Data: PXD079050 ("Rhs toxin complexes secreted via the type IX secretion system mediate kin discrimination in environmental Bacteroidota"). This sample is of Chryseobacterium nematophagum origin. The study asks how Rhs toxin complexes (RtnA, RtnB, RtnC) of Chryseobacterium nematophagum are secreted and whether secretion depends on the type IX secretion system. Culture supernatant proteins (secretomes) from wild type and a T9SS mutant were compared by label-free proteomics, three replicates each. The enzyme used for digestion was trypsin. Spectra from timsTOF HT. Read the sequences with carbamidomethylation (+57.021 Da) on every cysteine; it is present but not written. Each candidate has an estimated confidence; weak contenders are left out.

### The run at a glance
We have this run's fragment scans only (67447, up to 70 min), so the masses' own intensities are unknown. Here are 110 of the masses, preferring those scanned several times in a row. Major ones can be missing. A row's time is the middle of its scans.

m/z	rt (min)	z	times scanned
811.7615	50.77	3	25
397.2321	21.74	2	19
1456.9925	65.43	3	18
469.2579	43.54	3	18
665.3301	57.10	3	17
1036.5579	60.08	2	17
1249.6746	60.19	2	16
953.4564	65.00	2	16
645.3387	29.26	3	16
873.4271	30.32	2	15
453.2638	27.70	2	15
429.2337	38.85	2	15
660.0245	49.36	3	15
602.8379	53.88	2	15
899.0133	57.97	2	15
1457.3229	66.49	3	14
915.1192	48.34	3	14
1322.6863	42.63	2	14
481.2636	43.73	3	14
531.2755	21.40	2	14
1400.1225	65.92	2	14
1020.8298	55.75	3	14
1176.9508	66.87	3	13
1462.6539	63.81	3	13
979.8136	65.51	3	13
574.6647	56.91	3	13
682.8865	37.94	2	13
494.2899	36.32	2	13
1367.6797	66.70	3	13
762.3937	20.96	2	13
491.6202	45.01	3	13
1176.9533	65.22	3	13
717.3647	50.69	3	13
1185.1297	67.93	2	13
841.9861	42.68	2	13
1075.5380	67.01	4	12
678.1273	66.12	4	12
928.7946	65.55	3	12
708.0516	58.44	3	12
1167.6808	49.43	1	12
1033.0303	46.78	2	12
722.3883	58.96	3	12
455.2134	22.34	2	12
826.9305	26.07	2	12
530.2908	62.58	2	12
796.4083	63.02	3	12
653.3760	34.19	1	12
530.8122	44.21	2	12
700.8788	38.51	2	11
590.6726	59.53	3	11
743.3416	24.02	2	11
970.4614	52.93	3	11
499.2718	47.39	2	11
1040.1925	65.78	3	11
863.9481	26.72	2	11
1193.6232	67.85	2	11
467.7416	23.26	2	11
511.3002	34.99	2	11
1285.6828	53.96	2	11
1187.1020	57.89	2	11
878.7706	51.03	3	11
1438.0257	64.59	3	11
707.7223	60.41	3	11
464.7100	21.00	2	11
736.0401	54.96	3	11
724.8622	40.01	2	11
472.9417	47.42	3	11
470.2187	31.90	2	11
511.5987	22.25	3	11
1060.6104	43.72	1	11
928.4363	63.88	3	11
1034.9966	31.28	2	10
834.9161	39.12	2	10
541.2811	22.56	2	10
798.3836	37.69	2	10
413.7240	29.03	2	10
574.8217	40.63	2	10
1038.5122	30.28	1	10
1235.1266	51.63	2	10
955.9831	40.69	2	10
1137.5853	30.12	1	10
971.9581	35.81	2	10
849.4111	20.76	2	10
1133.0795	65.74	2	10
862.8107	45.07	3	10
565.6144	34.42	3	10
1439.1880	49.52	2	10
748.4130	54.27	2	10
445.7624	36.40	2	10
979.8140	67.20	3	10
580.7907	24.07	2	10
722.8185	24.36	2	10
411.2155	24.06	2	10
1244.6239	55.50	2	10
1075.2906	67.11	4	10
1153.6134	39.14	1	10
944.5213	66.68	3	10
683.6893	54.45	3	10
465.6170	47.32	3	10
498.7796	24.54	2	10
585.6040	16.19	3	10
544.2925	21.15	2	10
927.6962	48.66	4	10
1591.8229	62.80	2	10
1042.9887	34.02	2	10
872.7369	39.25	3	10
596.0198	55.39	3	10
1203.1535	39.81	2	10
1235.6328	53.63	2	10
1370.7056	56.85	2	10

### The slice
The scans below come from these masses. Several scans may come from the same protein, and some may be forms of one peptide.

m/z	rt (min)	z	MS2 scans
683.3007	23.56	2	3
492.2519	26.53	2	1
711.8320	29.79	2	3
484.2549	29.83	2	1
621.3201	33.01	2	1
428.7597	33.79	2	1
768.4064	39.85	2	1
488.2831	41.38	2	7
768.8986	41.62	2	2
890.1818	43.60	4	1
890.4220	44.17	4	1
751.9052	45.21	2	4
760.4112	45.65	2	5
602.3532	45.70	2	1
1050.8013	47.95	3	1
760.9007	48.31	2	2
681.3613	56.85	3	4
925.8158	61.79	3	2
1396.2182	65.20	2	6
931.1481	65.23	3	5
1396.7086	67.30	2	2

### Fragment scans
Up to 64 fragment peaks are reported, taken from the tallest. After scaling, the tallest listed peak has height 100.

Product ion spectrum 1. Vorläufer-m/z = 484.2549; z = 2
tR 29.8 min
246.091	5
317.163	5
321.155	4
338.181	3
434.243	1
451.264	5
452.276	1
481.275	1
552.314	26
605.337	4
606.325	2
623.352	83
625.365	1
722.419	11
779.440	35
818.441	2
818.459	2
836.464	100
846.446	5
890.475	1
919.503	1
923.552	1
Rank 1: MGGVATIYR - 99%
Source protein: Uncharacterized protein (D1632_14965, A0A3M7LBG2)
Peaks accounted for: b(3) at 246.091, y(2)-NH3 at 321.155, y(2) at 338.181, y(3)-NH3 at 434.243, y(3) at 451.264, y(4) at 552.314, y(5)-H2O at 605.337, y(5)-NH3 at 606.325, y(5) at 623.352, y(6) at 722.419, y(7) at 779.440, y(8)-H2O at 818.459, y(8) at 836.464

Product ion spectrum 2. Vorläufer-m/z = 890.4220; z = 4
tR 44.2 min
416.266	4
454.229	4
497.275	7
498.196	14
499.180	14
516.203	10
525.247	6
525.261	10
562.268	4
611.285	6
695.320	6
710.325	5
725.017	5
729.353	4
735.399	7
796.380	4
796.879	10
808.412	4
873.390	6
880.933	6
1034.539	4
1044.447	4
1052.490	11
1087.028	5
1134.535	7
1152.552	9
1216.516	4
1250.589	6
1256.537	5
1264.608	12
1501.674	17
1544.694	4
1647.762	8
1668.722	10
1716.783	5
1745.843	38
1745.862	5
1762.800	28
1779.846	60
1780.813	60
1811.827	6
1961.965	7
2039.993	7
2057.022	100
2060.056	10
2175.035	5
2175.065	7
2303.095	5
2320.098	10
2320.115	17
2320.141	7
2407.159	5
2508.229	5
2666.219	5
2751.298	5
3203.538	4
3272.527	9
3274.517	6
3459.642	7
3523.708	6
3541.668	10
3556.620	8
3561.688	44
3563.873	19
Rank 1: VWASHNLGADTSFDPNVPVKEIHGNYYQ[Deamidated]WGR - 80%; or anything else - 20%
Source protein: Uncharacterized protein (D1632_14965, A0A3M7LBG2), if the peptide is right
Peaks accounted for: b(12)-H2O 2+ at 611.285, b(6) at 695.320, y(5) at 710.325, y(18) 3+ at 725.017, b(7) at 808.412, y(6) at 873.390, y(8) at 1044.447, y(18) 2+ at 1087.028, b(11)-H2O at 1134.535, b(11) at 1152.552, b(14) at 1501.674, p 2+ at 1779.846, b(17) at 1811.827, y(17)-H2O at 2039.993, y(19)-NH3 at 2303.095, y(19) at 2320.115, y(20) at 2407.159, y(21) at 2508.229, y(24) at 2751.298, y(30) at 3459.642

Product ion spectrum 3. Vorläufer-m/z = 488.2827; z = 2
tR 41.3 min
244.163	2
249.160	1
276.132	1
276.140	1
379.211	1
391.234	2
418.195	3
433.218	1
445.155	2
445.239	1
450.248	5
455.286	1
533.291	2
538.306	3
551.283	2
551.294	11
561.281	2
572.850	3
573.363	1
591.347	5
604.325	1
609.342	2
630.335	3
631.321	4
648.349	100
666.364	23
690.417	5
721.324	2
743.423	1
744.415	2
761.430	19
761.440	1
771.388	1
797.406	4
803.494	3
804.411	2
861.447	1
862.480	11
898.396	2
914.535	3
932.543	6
Rank 1: LTLPTAGFR - 99%
Source protein: Uncharacterized protein (D1632_14965, A0A3M7LBG2)
Peaks accounted for: y(3) at 379.211, y(4)-NH3 at 433.218, y(4) at 450.248, y(5) at 551.294, y(6)-H2O at 630.335, y(6)-NH3 at 631.321, y(6) at 648.349, y(7)-H2O at 743.423, y(7) at 761.430, y(8) at 862.480

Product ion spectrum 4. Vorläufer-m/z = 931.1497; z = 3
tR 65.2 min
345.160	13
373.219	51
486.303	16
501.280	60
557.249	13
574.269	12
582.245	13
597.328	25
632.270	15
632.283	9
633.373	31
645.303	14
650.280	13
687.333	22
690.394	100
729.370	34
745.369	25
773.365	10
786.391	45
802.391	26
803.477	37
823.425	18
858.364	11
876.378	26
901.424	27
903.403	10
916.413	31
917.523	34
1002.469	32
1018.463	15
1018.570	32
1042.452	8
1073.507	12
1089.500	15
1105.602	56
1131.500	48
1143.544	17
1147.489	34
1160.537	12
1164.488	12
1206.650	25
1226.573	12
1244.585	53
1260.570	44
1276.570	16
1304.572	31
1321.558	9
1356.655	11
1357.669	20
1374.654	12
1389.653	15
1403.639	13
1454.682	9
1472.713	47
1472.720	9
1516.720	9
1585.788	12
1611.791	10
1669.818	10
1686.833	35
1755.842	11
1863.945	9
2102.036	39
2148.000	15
Rank 1: IGM[Oxidation]GTSSPEPSAILDLTSTNLGFLTPR - 99%
Source protein: Uncharacterized protein (D1632_14965, A0A3M7LBG2)
Peaks accounted for: y(3) at 373.219, y(4) at 486.303, y(9)-NH3 2+ at 501.280, int PSAILD at 597.328, b(7)-H2O at 632.270, y(5) at 633.373, b(7) at 650.280, y(6) at 690.394, y(7) at 803.477, b(9)-H2O at 858.364, b(9) at 876.378, y(8) at 917.523, y(9) at 1018.570, b(11)-H2O at 1042.452, y(10) at 1105.602, b(12) at 1131.500, y(11) at 1206.650, b(13)-H2O at 1226.573, b(13) at 1244.585, b(14) at 1357.669, b(15)-H2O at 1454.682, b(16) at 1585.788, b(17) at 1686.833, b(18)-H2O at 1755.842, b(21) at 2102.036
Likely also present: NMVTGAAQM[Oxidation]DGAILVCAATDGPMPQTR/3 at m/z 931.44, with b(3) at 345.160, b(6) at 574.269, b(7) at 645.303, y(6) at 729.370, b(8) at 773.365, y(7) at 786.391, y(8) at 901.424, y(9) at 1002.469, y(10) at 1073.507, b(13) at 1276.570, y(12) at 1304.572, b(14) at 1389.653, y(13) at 1403.639, y(14) at 1516.720, y(20) at 2148.000

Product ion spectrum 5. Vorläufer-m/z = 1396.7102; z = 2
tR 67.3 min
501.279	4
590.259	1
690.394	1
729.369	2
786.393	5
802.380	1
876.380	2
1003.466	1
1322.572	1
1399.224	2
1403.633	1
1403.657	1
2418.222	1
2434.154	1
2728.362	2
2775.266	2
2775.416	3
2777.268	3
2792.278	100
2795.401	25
Rank 1: IGM[Oxidation]GTSSPEPSAILDLTSTN[Deamidated]LGFLTPR - 35%; or IGM[Oxidation]GTSSPEPSAILDLTSTNLGFLTPR as its M+1 isotope - 10%; or anything else - 55%
The 1 Da shift has two readings: isotope or deamidation.
Source protein: Uncharacterized protein (D1632_14965, A0A3M7LBG2), if the peptide is right
Fragments explained for the first candidate: y(6) at 690.394, b(9) at 876.380, y(23) at 2418.222

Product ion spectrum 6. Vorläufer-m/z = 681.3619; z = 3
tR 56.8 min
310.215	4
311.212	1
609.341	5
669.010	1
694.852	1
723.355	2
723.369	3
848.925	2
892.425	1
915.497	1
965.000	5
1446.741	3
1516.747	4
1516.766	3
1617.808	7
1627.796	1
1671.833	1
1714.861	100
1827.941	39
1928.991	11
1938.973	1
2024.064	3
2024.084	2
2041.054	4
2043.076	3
Against scan 3, the neutral mass is about 1066.51 Da heavier. Shifted by that mass: scan 3's y(4) to 1516.747 (y(13) here), y(5) to 1617.808 (y(14) here), y(6) to 1714.861 (y(15) here), y(7) to 1827.941 (y(16) here), y(8) to 1928.991 (y(17) here).
Rank 1: LTLPTAGFRDFVDGTLYR - 90%
Source protein: Uncharacterized protein (D1632_14965, A0A3M7LBG2)
Peaks accounted for: b(3)-H2O at 310.215, y(5) at 609.341, y(11) 2+ at 694.852, y(12) 2+ at 723.369, y(15)-H2O 2+ at 848.925, y(17) 2+ at 965.000, y(13) at 1516.747, y(14) at 1617.808, y(15) at 1714.861, y(16) at 1827.941, y(17) at 1928.991

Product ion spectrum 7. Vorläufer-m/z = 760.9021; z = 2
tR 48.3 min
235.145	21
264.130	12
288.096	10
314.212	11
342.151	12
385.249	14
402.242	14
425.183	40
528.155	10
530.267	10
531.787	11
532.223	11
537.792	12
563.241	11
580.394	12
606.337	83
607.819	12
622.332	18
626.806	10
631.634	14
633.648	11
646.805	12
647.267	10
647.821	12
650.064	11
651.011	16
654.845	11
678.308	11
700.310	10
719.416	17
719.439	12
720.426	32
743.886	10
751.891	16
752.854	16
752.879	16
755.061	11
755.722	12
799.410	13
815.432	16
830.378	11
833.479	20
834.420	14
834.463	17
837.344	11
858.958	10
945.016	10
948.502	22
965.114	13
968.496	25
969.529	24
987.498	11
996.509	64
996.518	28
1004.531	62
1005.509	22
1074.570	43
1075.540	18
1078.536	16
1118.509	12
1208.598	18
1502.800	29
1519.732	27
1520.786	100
Rank 1: LVTMAGN[Deamidated]NLGFIGGR - 45%; or LVTMAGNN[Deamidated]LGFIGGR - 30%; or LVTMAGNNLGFIGGR as its M+1 isotope - 20%
Source protein: Uncharacterized protein (D1632_14965, A0A3M7LBG2)
Fragments explained for the first candidate: b(3) at 314.212, y(4) at 402.242, y(11)-NH3 2+ at 530.267, y(6) at 606.337, y(7) at 719.416, p-H2O 2+ at 751.891, y(8) at 833.479, y(9) at 948.502, y(10) at 1005.509, p at 1520.786

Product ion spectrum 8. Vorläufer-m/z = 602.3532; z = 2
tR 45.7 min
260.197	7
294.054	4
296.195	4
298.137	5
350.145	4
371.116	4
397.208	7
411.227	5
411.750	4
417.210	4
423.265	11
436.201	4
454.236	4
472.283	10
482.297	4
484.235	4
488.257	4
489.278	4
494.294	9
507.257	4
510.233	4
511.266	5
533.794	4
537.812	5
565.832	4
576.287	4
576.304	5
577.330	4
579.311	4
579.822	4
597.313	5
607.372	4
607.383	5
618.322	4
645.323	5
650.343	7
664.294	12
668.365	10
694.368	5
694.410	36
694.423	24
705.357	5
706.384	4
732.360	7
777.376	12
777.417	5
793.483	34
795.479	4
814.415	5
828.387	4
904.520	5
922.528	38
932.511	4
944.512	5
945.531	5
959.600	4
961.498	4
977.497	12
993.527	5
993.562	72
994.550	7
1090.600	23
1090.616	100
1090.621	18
Rank 1: LPAEVSLAYLK - 99%
Source protein: 6-carboxy-5,6,7,8-tetrahydropterin synthase (queD, A0A3M7L8U2)
Peaks accounted for: y(2) at 260.197, int PAEV at 397.208, b(4) at 411.227, y(3) at 423.265, y(4) at 494.294, b(6)-H2O at 579.311, y(5) at 607.383, y(6) at 694.410, y(7) at 793.483, y(8)-H2O at 904.520, y(8) at 922.528, b(9) at 944.512, y(9) at 993.562, y(10) at 1090.616

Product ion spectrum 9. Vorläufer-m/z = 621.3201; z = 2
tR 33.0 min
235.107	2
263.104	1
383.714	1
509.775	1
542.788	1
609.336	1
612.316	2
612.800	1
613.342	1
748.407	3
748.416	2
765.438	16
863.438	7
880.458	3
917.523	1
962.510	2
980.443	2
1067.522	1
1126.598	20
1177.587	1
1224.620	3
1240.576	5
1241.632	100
Rank 1: DFVDGTLYRR - 99%
Source protein: Uncharacterized protein (D1632_14965, A0A3M7LBG2)
Peaks accounted for: a(2) at 235.107, b(2) at 263.104, p-H2O 2+ at 612.316, p-NH3 2+ at 612.800, y(6)-NH3 at 748.407, y(6) at 765.438, y(7)-NH3 at 863.438, y(7) at 880.458, y(8)-NH3 at 962.510, b(9) at 1067.522, y(9) at 1126.598, p at 1241.632

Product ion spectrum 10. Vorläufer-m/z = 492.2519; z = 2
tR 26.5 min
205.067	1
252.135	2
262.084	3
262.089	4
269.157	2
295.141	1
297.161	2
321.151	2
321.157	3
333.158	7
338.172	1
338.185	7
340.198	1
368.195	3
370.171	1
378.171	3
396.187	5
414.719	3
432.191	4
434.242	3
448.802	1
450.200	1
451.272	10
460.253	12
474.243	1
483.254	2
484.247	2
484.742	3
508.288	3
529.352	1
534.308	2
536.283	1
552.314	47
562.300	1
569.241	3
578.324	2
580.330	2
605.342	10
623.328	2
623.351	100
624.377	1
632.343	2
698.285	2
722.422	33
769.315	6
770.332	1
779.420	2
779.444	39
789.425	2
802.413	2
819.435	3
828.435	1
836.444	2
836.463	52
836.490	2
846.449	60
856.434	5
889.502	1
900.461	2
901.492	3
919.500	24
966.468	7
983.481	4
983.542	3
Relative to scan 1, the neutral mass is about 15.99 Da heavier. The peaks in common include that scan's y(2), y(3), y(4), y(5), y(6), y(7) and y(8). Shifted by that mass: that scan's b(3) to 262.084.
Rank 1: M[Oxidation]GGVATIYR - 99%
Source protein: Uncharacterized protein (D1632_14965, A0A3M7LBG2)
Peaks accounted for: b(2) at 205.067, b(3) at 262.084, y(2)-NH3 at 321.157, y(2) at 338.185, b(5)-CH4SO at 368.195, b(5) at 432.191, y(3)-NH3 at 434.242, y(3) at 451.272, p-CH4SO 2+ at 460.253, p-H2O 2+ at 483.254, y(4)-H2O at 534.308, y(4) at 552.314, y(5)-H2O at 605.342, y(5) at 623.351, y(6) at 722.422, y(7) at 779.444, y(8)-NH3 at 819.435, y(8) at 836.463

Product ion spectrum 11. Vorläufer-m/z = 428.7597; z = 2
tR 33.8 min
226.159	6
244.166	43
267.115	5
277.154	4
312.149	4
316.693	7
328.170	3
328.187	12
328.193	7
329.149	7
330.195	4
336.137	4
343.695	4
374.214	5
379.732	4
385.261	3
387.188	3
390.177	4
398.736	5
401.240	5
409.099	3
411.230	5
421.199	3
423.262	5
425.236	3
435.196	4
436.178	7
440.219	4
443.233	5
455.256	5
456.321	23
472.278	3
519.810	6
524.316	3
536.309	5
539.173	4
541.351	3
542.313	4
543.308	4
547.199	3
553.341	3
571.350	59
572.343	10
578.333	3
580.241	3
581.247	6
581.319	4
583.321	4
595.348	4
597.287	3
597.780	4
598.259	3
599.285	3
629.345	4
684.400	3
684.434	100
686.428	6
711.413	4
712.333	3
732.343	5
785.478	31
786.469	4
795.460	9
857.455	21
Rank 1: ATLDVIPK - 99%
Source protein: Uncharacterized protein (D1632_14965, A0A3M7LBG2)
Peaks accounted for: y(2) at 244.166, int LDV at 328.187, y(4) at 456.321, y(5)-H2O at 553.341, y(5) at 571.350, b(6)-H2O at 595.348, y(6) at 684.434, y(7) at 785.478

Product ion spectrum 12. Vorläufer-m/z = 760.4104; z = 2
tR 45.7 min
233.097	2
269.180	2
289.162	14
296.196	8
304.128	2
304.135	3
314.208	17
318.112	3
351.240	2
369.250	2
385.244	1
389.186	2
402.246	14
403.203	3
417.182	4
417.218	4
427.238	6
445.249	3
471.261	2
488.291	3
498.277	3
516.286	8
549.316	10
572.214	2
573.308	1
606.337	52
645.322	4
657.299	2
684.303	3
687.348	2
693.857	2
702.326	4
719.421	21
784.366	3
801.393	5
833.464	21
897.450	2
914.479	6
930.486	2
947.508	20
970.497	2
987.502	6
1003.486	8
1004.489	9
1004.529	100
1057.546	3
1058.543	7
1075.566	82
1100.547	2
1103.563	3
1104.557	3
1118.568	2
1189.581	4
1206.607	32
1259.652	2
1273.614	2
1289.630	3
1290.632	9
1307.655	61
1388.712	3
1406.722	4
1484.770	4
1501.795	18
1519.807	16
Rank 1: LVTMAGNNLGFIGGR - 99%
Source protein: Uncharacterized protein (D1632_14965, A0A3M7LBG2)
Peaks accounted for: int TM at 233.097, y(3) at 289.162, b(3)-H2O at 296.196, int TMA at 304.135, b(3) at 314.208, y(4) at 402.246, int VTMA at 403.203, b(4)-H2O at 427.238, b(4) at 445.249, a(5) at 488.291, b(5)-H2O at 498.277, b(5) at 516.286, y(5) at 549.316, b(6) at 573.308, y(6) at 606.337, y(13)-H2O 2+ at 645.322, b(7) at 687.348, y(7) at 719.421, b(8)-NH3 at 784.366, b(8) at 801.393, y(8) at 833.464, b(9)-NH3 at 897.450, b(9) at 914.479, y(9)-NH3 at 930.486, y(9) at 947.508, y(10)-NH3 at 987.502, y(10) at 1004.529, y(11)-NH3 at 1058.543, y(11) at 1075.566, b(11) at 1118.568, y(12)-NH3 at 1189.581, y(12) at 1206.607, y(13)-NH3 at 1290.632, y(13) at 1307.655, y(14)-H2O at 1388.712, y(14) at 1406.722, p at 1519.807

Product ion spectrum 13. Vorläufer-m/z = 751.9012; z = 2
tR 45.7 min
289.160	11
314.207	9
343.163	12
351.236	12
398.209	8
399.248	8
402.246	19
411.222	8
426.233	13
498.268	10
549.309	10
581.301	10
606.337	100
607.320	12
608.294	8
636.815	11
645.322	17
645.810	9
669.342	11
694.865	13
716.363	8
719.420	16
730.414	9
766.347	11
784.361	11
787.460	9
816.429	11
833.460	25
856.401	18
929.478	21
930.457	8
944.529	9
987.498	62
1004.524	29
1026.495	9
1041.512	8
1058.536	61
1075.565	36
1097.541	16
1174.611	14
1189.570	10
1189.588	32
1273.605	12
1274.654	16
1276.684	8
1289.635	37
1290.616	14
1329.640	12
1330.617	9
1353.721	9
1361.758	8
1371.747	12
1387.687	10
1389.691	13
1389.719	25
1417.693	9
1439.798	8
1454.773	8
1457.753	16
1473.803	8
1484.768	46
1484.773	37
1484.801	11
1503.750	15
Rank 1: not identified

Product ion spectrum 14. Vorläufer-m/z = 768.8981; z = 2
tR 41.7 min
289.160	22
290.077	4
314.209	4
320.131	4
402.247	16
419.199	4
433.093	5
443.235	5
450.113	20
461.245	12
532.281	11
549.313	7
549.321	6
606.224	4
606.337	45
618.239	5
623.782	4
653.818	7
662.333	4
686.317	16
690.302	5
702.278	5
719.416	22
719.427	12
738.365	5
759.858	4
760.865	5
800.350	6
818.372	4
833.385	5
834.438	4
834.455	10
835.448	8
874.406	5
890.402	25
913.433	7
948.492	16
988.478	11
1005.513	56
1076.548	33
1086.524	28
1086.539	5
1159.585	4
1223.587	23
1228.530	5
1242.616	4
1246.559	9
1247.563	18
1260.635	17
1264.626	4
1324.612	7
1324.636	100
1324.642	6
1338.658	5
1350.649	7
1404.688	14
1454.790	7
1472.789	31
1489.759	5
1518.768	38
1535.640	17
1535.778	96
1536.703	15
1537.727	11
Against scan 12, this peptide measures about 16.98 Da heavier. Recurring here: that scan's b(3), y(3), y(4), y(5), y(6) and y(7). Moved by the same mass: that scan's b(8) to 818.372, y(12) to 1223.587, y(13) to 1324.636.
Rank 1: LVTM[Oxidation]AGNN[Deamidated]LGFIGGR - 95%
Source protein: Uncharacterized protein (D1632_14965, A0A3M7LBG2)
Peaks accounted for: y(3) at 289.160, b(3) at 314.209, int TM[Oxidation]A at 320.131, y(4) at 402.247, int VTM[Oxidation]A at 419.199, b(4)-H2O at 443.235, b(4) at 461.245, b(5) at 532.281, y(5) at 549.313, y(6) at 606.337, y(13)-H2O 2+ at 653.818, b(7)-NH3 at 686.317, y(7) at 719.416, b(8) at 818.372, y(8) at 834.455, y(9) at 948.492, b(10) at 988.478, y(10) at 1005.513, y(11) at 1076.548, y(12)-CH4SO at 1159.585, y(12) at 1223.587, y(13)-CH4SO at 1260.635, y(13) at 1324.636

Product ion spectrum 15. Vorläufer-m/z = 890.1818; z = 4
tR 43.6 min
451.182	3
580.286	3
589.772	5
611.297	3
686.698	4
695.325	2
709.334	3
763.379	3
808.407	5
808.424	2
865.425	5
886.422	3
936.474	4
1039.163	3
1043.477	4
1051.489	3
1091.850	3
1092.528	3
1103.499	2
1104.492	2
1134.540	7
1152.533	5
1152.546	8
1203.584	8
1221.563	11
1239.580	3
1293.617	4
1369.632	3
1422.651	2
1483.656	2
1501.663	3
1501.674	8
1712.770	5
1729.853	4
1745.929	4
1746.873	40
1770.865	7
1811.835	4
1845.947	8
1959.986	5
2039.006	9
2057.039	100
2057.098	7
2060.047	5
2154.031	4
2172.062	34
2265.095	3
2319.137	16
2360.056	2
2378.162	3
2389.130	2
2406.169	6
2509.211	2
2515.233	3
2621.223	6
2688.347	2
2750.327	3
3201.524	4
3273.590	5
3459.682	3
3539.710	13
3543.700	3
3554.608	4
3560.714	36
Rank 1: VWASHNLGADTSFDPNVPVKEIHGNYYQWGR - 99%
Source protein: Uncharacterized protein (D1632_14965, A0A3M7LBG2)
Peaks accounted for: int DTSF at 451.182, b(6) at 695.325, y(5) at 709.334, b(7) at 808.407, b(8) at 865.425, b(9) at 936.474, y(8) at 1043.477, b(10) at 1051.489, b(11)-H2O at 1134.540, b(11) at 1152.546, y(20) 2+ at 1203.584, b(12)-H2O at 1221.563, b(12) at 1239.580, y(10) at 1293.617, b(13)-NH3 at 1369.632, y(11) at 1422.651, b(14)-H2O at 1483.656, b(14) at 1501.674, b(16) at 1712.770, y(14) at 1746.873, b(17) at 1811.835, y(15) at 1845.947, y(16) at 1959.986, y(17)-H2O at 2039.006, y(17) at 2057.039, y(18)-H2O at 2154.031, y(18) at 2172.062, b(21) at 2265.095, y(19) at 2319.137, b(22) at 2378.162, y(20)-NH3 at 2389.130, y(20) at 2406.169, b(23) at 2515.233, y(24) at 2750.327, y(28) at 3201.524

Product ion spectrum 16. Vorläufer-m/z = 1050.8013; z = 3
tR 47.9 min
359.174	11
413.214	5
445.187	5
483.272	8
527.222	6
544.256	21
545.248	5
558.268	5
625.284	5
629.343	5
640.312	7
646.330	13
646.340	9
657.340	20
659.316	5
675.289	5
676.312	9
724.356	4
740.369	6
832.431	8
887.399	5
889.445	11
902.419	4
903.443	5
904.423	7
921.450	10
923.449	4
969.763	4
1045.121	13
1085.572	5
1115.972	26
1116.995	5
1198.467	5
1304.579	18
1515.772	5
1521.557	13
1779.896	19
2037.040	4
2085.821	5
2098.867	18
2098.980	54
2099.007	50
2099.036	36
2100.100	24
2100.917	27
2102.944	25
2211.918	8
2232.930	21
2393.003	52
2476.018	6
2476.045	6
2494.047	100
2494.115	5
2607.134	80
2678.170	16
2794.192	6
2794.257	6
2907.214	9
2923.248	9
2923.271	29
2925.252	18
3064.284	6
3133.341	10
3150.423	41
Rank 1: VQMNAIAYPAQGLEIYCTDCLGGNM[Oxidation]GCK - 60%; or anything else - 40%
Source protein: a variant or close relative of Uncharacterized protein (D1632_14965, A0A3M7LBG2), if the peptide is right
Peaks accounted for: b(3) at 359.174, int QMNA at 445.187, b(5) at 544.256, a(6) at 629.343, b(6)-NH3 at 640.312, b(6) at 657.340, y(7)-CH4SO at 675.289, p-NH3 3+ at 1045.121, y(22)-H2O at 2476.045, y(22) at 2494.047, y(23) at 2607.134, y(24) at 2678.170, y(26) at 2923.248

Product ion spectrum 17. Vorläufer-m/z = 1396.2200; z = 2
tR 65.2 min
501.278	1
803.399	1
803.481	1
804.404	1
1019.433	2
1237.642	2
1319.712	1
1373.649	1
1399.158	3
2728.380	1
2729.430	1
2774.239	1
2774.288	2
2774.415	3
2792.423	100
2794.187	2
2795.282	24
Rank 1: IGM[Oxidation]GTSSPEPSAILDLTSTNLGFLTPR - 60%; or anything else - 40%
Source protein: Uncharacterized protein (D1632_14965, A0A3M7LBG2), if the peptide is right
Peaks accounted for: y(7) at 803.481, y(24) 2+ at 1237.642, y(12) at 1319.712

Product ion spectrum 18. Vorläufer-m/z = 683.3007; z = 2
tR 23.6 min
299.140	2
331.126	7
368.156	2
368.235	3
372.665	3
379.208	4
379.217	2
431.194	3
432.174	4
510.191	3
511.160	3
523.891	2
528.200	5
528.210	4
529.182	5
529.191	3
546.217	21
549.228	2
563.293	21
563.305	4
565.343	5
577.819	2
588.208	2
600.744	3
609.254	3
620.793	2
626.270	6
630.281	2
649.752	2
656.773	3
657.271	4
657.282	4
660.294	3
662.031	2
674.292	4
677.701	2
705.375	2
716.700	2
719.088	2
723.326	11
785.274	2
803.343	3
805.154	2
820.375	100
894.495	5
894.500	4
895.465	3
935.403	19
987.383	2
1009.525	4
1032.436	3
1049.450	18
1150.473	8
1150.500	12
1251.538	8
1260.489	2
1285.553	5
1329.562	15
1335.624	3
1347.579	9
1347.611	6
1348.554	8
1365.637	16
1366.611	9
Rank 1: NTTNDPCPSGFR - 99%
Source protein: Uncharacterized protein (D1632_14965, A0A3M7LBG2)
Peaks accounted for: b(3)-H2O at 299.140, int TND at 331.126, y(3) at 379.208, b(4) at 431.194, int TTND at 432.174, b(5)-H2O at 528.210, b(5)-NH3 at 529.191, b(5) at 546.217, y(5) at 563.293, y(11) 2+ at 626.270, p-H2O 2+ at 674.292, y(6) at 723.326, b(7)-H2O at 785.274, y(7)-NH3 at 803.343, y(7) at 820.375, y(8) at 935.403, b(9) at 987.383, y(9)-NH3 at 1032.436, y(9) at 1049.450, y(10) at 1150.500, y(11) at 1251.538

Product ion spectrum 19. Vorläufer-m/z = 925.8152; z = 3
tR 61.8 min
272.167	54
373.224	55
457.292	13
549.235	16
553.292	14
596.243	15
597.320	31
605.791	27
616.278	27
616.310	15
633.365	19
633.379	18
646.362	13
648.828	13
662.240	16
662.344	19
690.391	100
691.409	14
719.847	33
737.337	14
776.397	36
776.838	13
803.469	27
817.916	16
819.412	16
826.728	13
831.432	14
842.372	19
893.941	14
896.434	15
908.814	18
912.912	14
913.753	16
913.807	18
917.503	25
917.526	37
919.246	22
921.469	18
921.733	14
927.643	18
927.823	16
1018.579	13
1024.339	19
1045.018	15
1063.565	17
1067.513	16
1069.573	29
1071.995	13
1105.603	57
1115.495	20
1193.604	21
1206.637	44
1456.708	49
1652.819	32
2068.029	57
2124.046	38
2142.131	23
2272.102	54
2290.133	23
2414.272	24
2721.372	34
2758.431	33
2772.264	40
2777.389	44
Compared with scan 4, this peptide measures about 16.00 Da lighter. The peaks in common include scan 4's y(3), y(5), y(6), y(7), y(8), y(9), y(10) and y(11). Shifted by that mass: that scan's b(12) to 1115.495.
Rank 1: IGMGTSSPEPSAILDLTSTNLGFLTPR - 99%
Source protein: Uncharacterized protein (D1632_14965, A0A3M7LBG2)
Peaks accounted for: y(2) at 272.167, y(3) at 373.224, int PSAILD at 597.320, b(7)-H2O at 616.278, y(5) at 633.365, y(6) at 690.391, y(7) at 803.469, b(9)-H2O at 842.372, y(8) at 917.526, y(9) at 1018.579, y(10) at 1105.603, b(12) at 1115.495, y(11) at 1206.637, b(15) at 1456.708, b(17)-H2O at 1652.819, b(21)-H2O at 2068.029, y(20) at 2142.131, b(23)-H2O at 2272.102, b(23) at 2290.133

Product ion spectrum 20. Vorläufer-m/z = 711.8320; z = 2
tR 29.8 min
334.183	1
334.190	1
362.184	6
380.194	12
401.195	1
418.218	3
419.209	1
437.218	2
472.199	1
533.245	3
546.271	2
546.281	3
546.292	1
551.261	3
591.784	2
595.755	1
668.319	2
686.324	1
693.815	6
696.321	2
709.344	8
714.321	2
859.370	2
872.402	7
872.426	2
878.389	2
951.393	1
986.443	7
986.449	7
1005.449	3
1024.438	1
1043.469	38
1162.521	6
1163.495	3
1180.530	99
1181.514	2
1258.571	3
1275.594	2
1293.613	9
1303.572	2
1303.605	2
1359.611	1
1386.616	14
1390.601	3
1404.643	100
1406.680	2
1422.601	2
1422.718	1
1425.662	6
Rank 1: EIHGNYYQWGR - 50%; or ELHGNYYQWGR - 50%
Leucine and isoleucine cannot be told apart here.
Source protein: Uncharacterized protein (D1632_14965, A0A3M7LBG2)
Fragments explained for the first candidate: b(3)-H2O at 362.184, b(3) at 380.194, y(3)-NH3 at 401.195, y(3) at 418.218, b(4)-H2O at 419.209, b(4) at 437.218, b(5)-H2O at 533.245, y(4) at 546.281, b(5) at 551.261, a(6) at 686.324, b(6)-H2O at 696.321, y(5) at 709.344, b(6) at 714.321, b(7)-H2O at 859.370, y(6) at 872.402, y(7) at 986.449, b(8) at 1005.449, y(8) at 1043.469, y(9)-NH3 at 1163.495, y(9) at 1180.530, y(10) at 1293.613

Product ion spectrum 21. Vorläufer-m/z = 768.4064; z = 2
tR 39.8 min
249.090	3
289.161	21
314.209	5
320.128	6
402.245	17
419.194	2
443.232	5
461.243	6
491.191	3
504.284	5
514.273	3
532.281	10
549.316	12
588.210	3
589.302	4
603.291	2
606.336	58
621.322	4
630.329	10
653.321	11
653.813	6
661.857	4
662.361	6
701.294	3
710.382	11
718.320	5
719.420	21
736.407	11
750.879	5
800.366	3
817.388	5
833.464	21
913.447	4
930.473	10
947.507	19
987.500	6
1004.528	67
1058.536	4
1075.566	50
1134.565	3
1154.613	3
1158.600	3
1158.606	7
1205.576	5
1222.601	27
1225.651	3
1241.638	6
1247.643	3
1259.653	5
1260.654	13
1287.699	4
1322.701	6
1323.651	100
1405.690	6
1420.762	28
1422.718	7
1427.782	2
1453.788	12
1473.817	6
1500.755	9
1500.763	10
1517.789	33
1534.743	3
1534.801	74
Compared with scan 14, this peptide measures about 0.98 Da lighter. Shared peaks include scan 14's b(3), b(4), b(5), y(3), y(4), y(5), y(6) and y(7). Shifted by that mass: scan 14's b(8) to 817.388, b(10) to 987.500, y(8) to 833.464, y(9) to 947.507, y(10) to 1004.528.
Rank 1: LVTM[Oxidation]AGNNLGFIGGR - 99%
Source protein: Uncharacterized protein (D1632_14965, A0A3M7LBG2)
Peaks accounted for: int TM[Oxidation] at 249.090, y(3) at 289.161, b(3) at 314.209, int TM[Oxidation]A at 320.128, y(4) at 402.245, int VTM[Oxidation]A at 419.194, b(4)-H2O at 443.232, b(4) at 461.243, a(5) at 504.284, b(5)-H2O at 514.273, b(5) at 532.281, y(5) at 549.316, b(6) at 589.302, y(12)-NH3 2+ at 603.291, y(6) at 606.336, y(13)-H2O 2+ at 653.321, y(13)-NH3 2+ at 653.813, y(7) at 719.420, p-CH4SO 2+ at 736.407, b(8)-NH3 at 800.366, b(8) at 817.388, y(8) at 833.464, b(9)-NH3 at 913.447, b(9) at 930.473, y(9) at 947.507, b(10) at 987.500, y(10) at 1004.528, y(11)-NH3 at 1058.536, y(11) at 1075.566, b(11) at 1134.565, y(12)-CH4SO at 1158.606, y(12)-NH3 at 1205.576, y(12) at 1222.601, b(12) at 1247.643, y(13)-CH4SO at 1259.653, y(13) at 1323.651, y(14)-NH3 at 1405.690, y(14) at 1422.718

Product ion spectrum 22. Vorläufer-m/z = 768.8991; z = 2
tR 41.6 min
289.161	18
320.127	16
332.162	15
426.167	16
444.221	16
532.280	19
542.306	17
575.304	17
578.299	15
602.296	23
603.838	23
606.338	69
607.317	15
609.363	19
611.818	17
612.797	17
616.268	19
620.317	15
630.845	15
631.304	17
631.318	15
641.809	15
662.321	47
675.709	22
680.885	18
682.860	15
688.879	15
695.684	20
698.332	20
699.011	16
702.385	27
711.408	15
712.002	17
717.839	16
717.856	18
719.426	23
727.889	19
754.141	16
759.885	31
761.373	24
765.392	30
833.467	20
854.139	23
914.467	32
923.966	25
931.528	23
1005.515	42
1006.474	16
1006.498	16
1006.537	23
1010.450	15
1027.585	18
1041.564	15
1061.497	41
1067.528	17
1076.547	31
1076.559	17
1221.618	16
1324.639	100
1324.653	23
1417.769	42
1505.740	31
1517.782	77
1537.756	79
The same precursor as scan 14 and at about the same time. A modification may sit on another residue here, which would move the fragments between the two sites. Shared peaks include that scan's b(5), y(3), y(6), y(7), y(10), y(11) and y(13).
Rank 1: LVTM[Oxidation]AGN[Deamidated]NLGFIGGR - 95%
Source protein: Uncharacterized protein (D1632_14965, A0A3M7LBG2)
Peaks accounted for: y(3) at 289.161, int TM[Oxidation]A at 320.127, b(5) at 532.280, y(6) at 606.338, y(7)-NH3 at 702.385, y(7) at 719.426, p-H2O 2+ at 759.885, y(8) at 833.467, y(10) at 1005.515, y(11) at 1076.547, y(13) at 1324.639

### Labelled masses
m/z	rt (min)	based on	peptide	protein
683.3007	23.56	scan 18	NTTNDPCPSGFR	Uncharacterized protein (A0A3M7LBG2)
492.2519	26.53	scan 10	M[Oxidation]GGVATIYR	Uncharacterized protein (A0A3M7LBG2)
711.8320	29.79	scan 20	EIHGNYYQWGR (I or L uncertain)	Uncharacterized protein (A0A3M7LBG2)
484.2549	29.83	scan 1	MGGVATIYR	Uncharacterized protein (A0A3M7LBG2)
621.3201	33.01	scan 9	DFVDGTLYRR	Uncharacterized protein (A0A3M7LBG2)
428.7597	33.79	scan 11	ATLDVIPK	Uncharacterized protein (A0A3M7LBG2)
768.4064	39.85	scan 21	LVTM[Oxidation]AGNNLGFIGGR	Uncharacterized protein (A0A3M7LBG2)
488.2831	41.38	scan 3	LTLPTAGFR	Uncharacterized protein (A0A3M7LBG2)
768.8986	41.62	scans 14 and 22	LVTM[Oxidation]AGNN[Deamidated]LGFIGGR	Uncharacterized protein (A0A3M7LBG2)
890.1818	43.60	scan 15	VWASHNLGADTSFDPNVPVKEIHGNYYQWGR	Uncharacterized protein (A0A3M7LBG2)
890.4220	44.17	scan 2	VWASHNLGADTSFDPNVPVKEIHGNYYQ[Deamidated]WGR (uncertain)	Uncharacterized protein (A0A3M7LBG2), if the peptide is right
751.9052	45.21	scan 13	unlabelled	-
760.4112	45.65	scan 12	LVTMAGNNLGFIGGR	Uncharacterized protein (A0A3M7LBG2)
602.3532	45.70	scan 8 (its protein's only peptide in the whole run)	LPAEVSLAYLK	queD (rests on one peptide)
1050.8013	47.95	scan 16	VQMNAIAYPAQGLEIYCTDCLGGNM[Oxidation]GCK (uncertain)	a variant or close relative of Uncharacterized protein (A0A3M7LBG2), if the peptide is right
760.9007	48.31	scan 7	LVTMAGN[Deamidated]NLGFIGGR (modification uncertain)	Uncharacterized protein (A0A3M7LBG2)
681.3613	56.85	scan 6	LTLPTAGFRDFVDGTLYR	Uncharacterized protein (A0A3M7LBG2)
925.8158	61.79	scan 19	IGMGTSSPEPSAILDLTSTNLGFLTPR	Uncharacterized protein (A0A3M7LBG2)
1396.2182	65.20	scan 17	IGM[Oxidation]GTSSPEPSAILDLTSTNLGFLTPR (uncertain)	Uncharacterized protein (A0A3M7LBG2), if the peptide is right
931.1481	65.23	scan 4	IGM[Oxidation]GTSSPEPSAILDLTSTNLGFLTPR	Uncharacterized protein (A0A3M7LBG2)
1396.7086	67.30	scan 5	IGM[Oxidation]GTSSPEPSAILDLTSTN[Deamidated]LGFLTPR (only a guess)	Uncharacterized protein (A0A3M7LBG2), if the peptide is right

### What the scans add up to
- Scans 1, 3, 4, 6, 7, 9, 10, 11, 12, 14, 15, 18, 19, 20, 21 and 22: 10 peptides of Uncharacterized protein (D1632_14965, A0A3M7LBG2). These scans cover residues 31-38, 112-120, 130-171, 443-473, 511-522 and 564-582 of its 629 residues. Scans 2, 5, 16 and 17 may belong here too.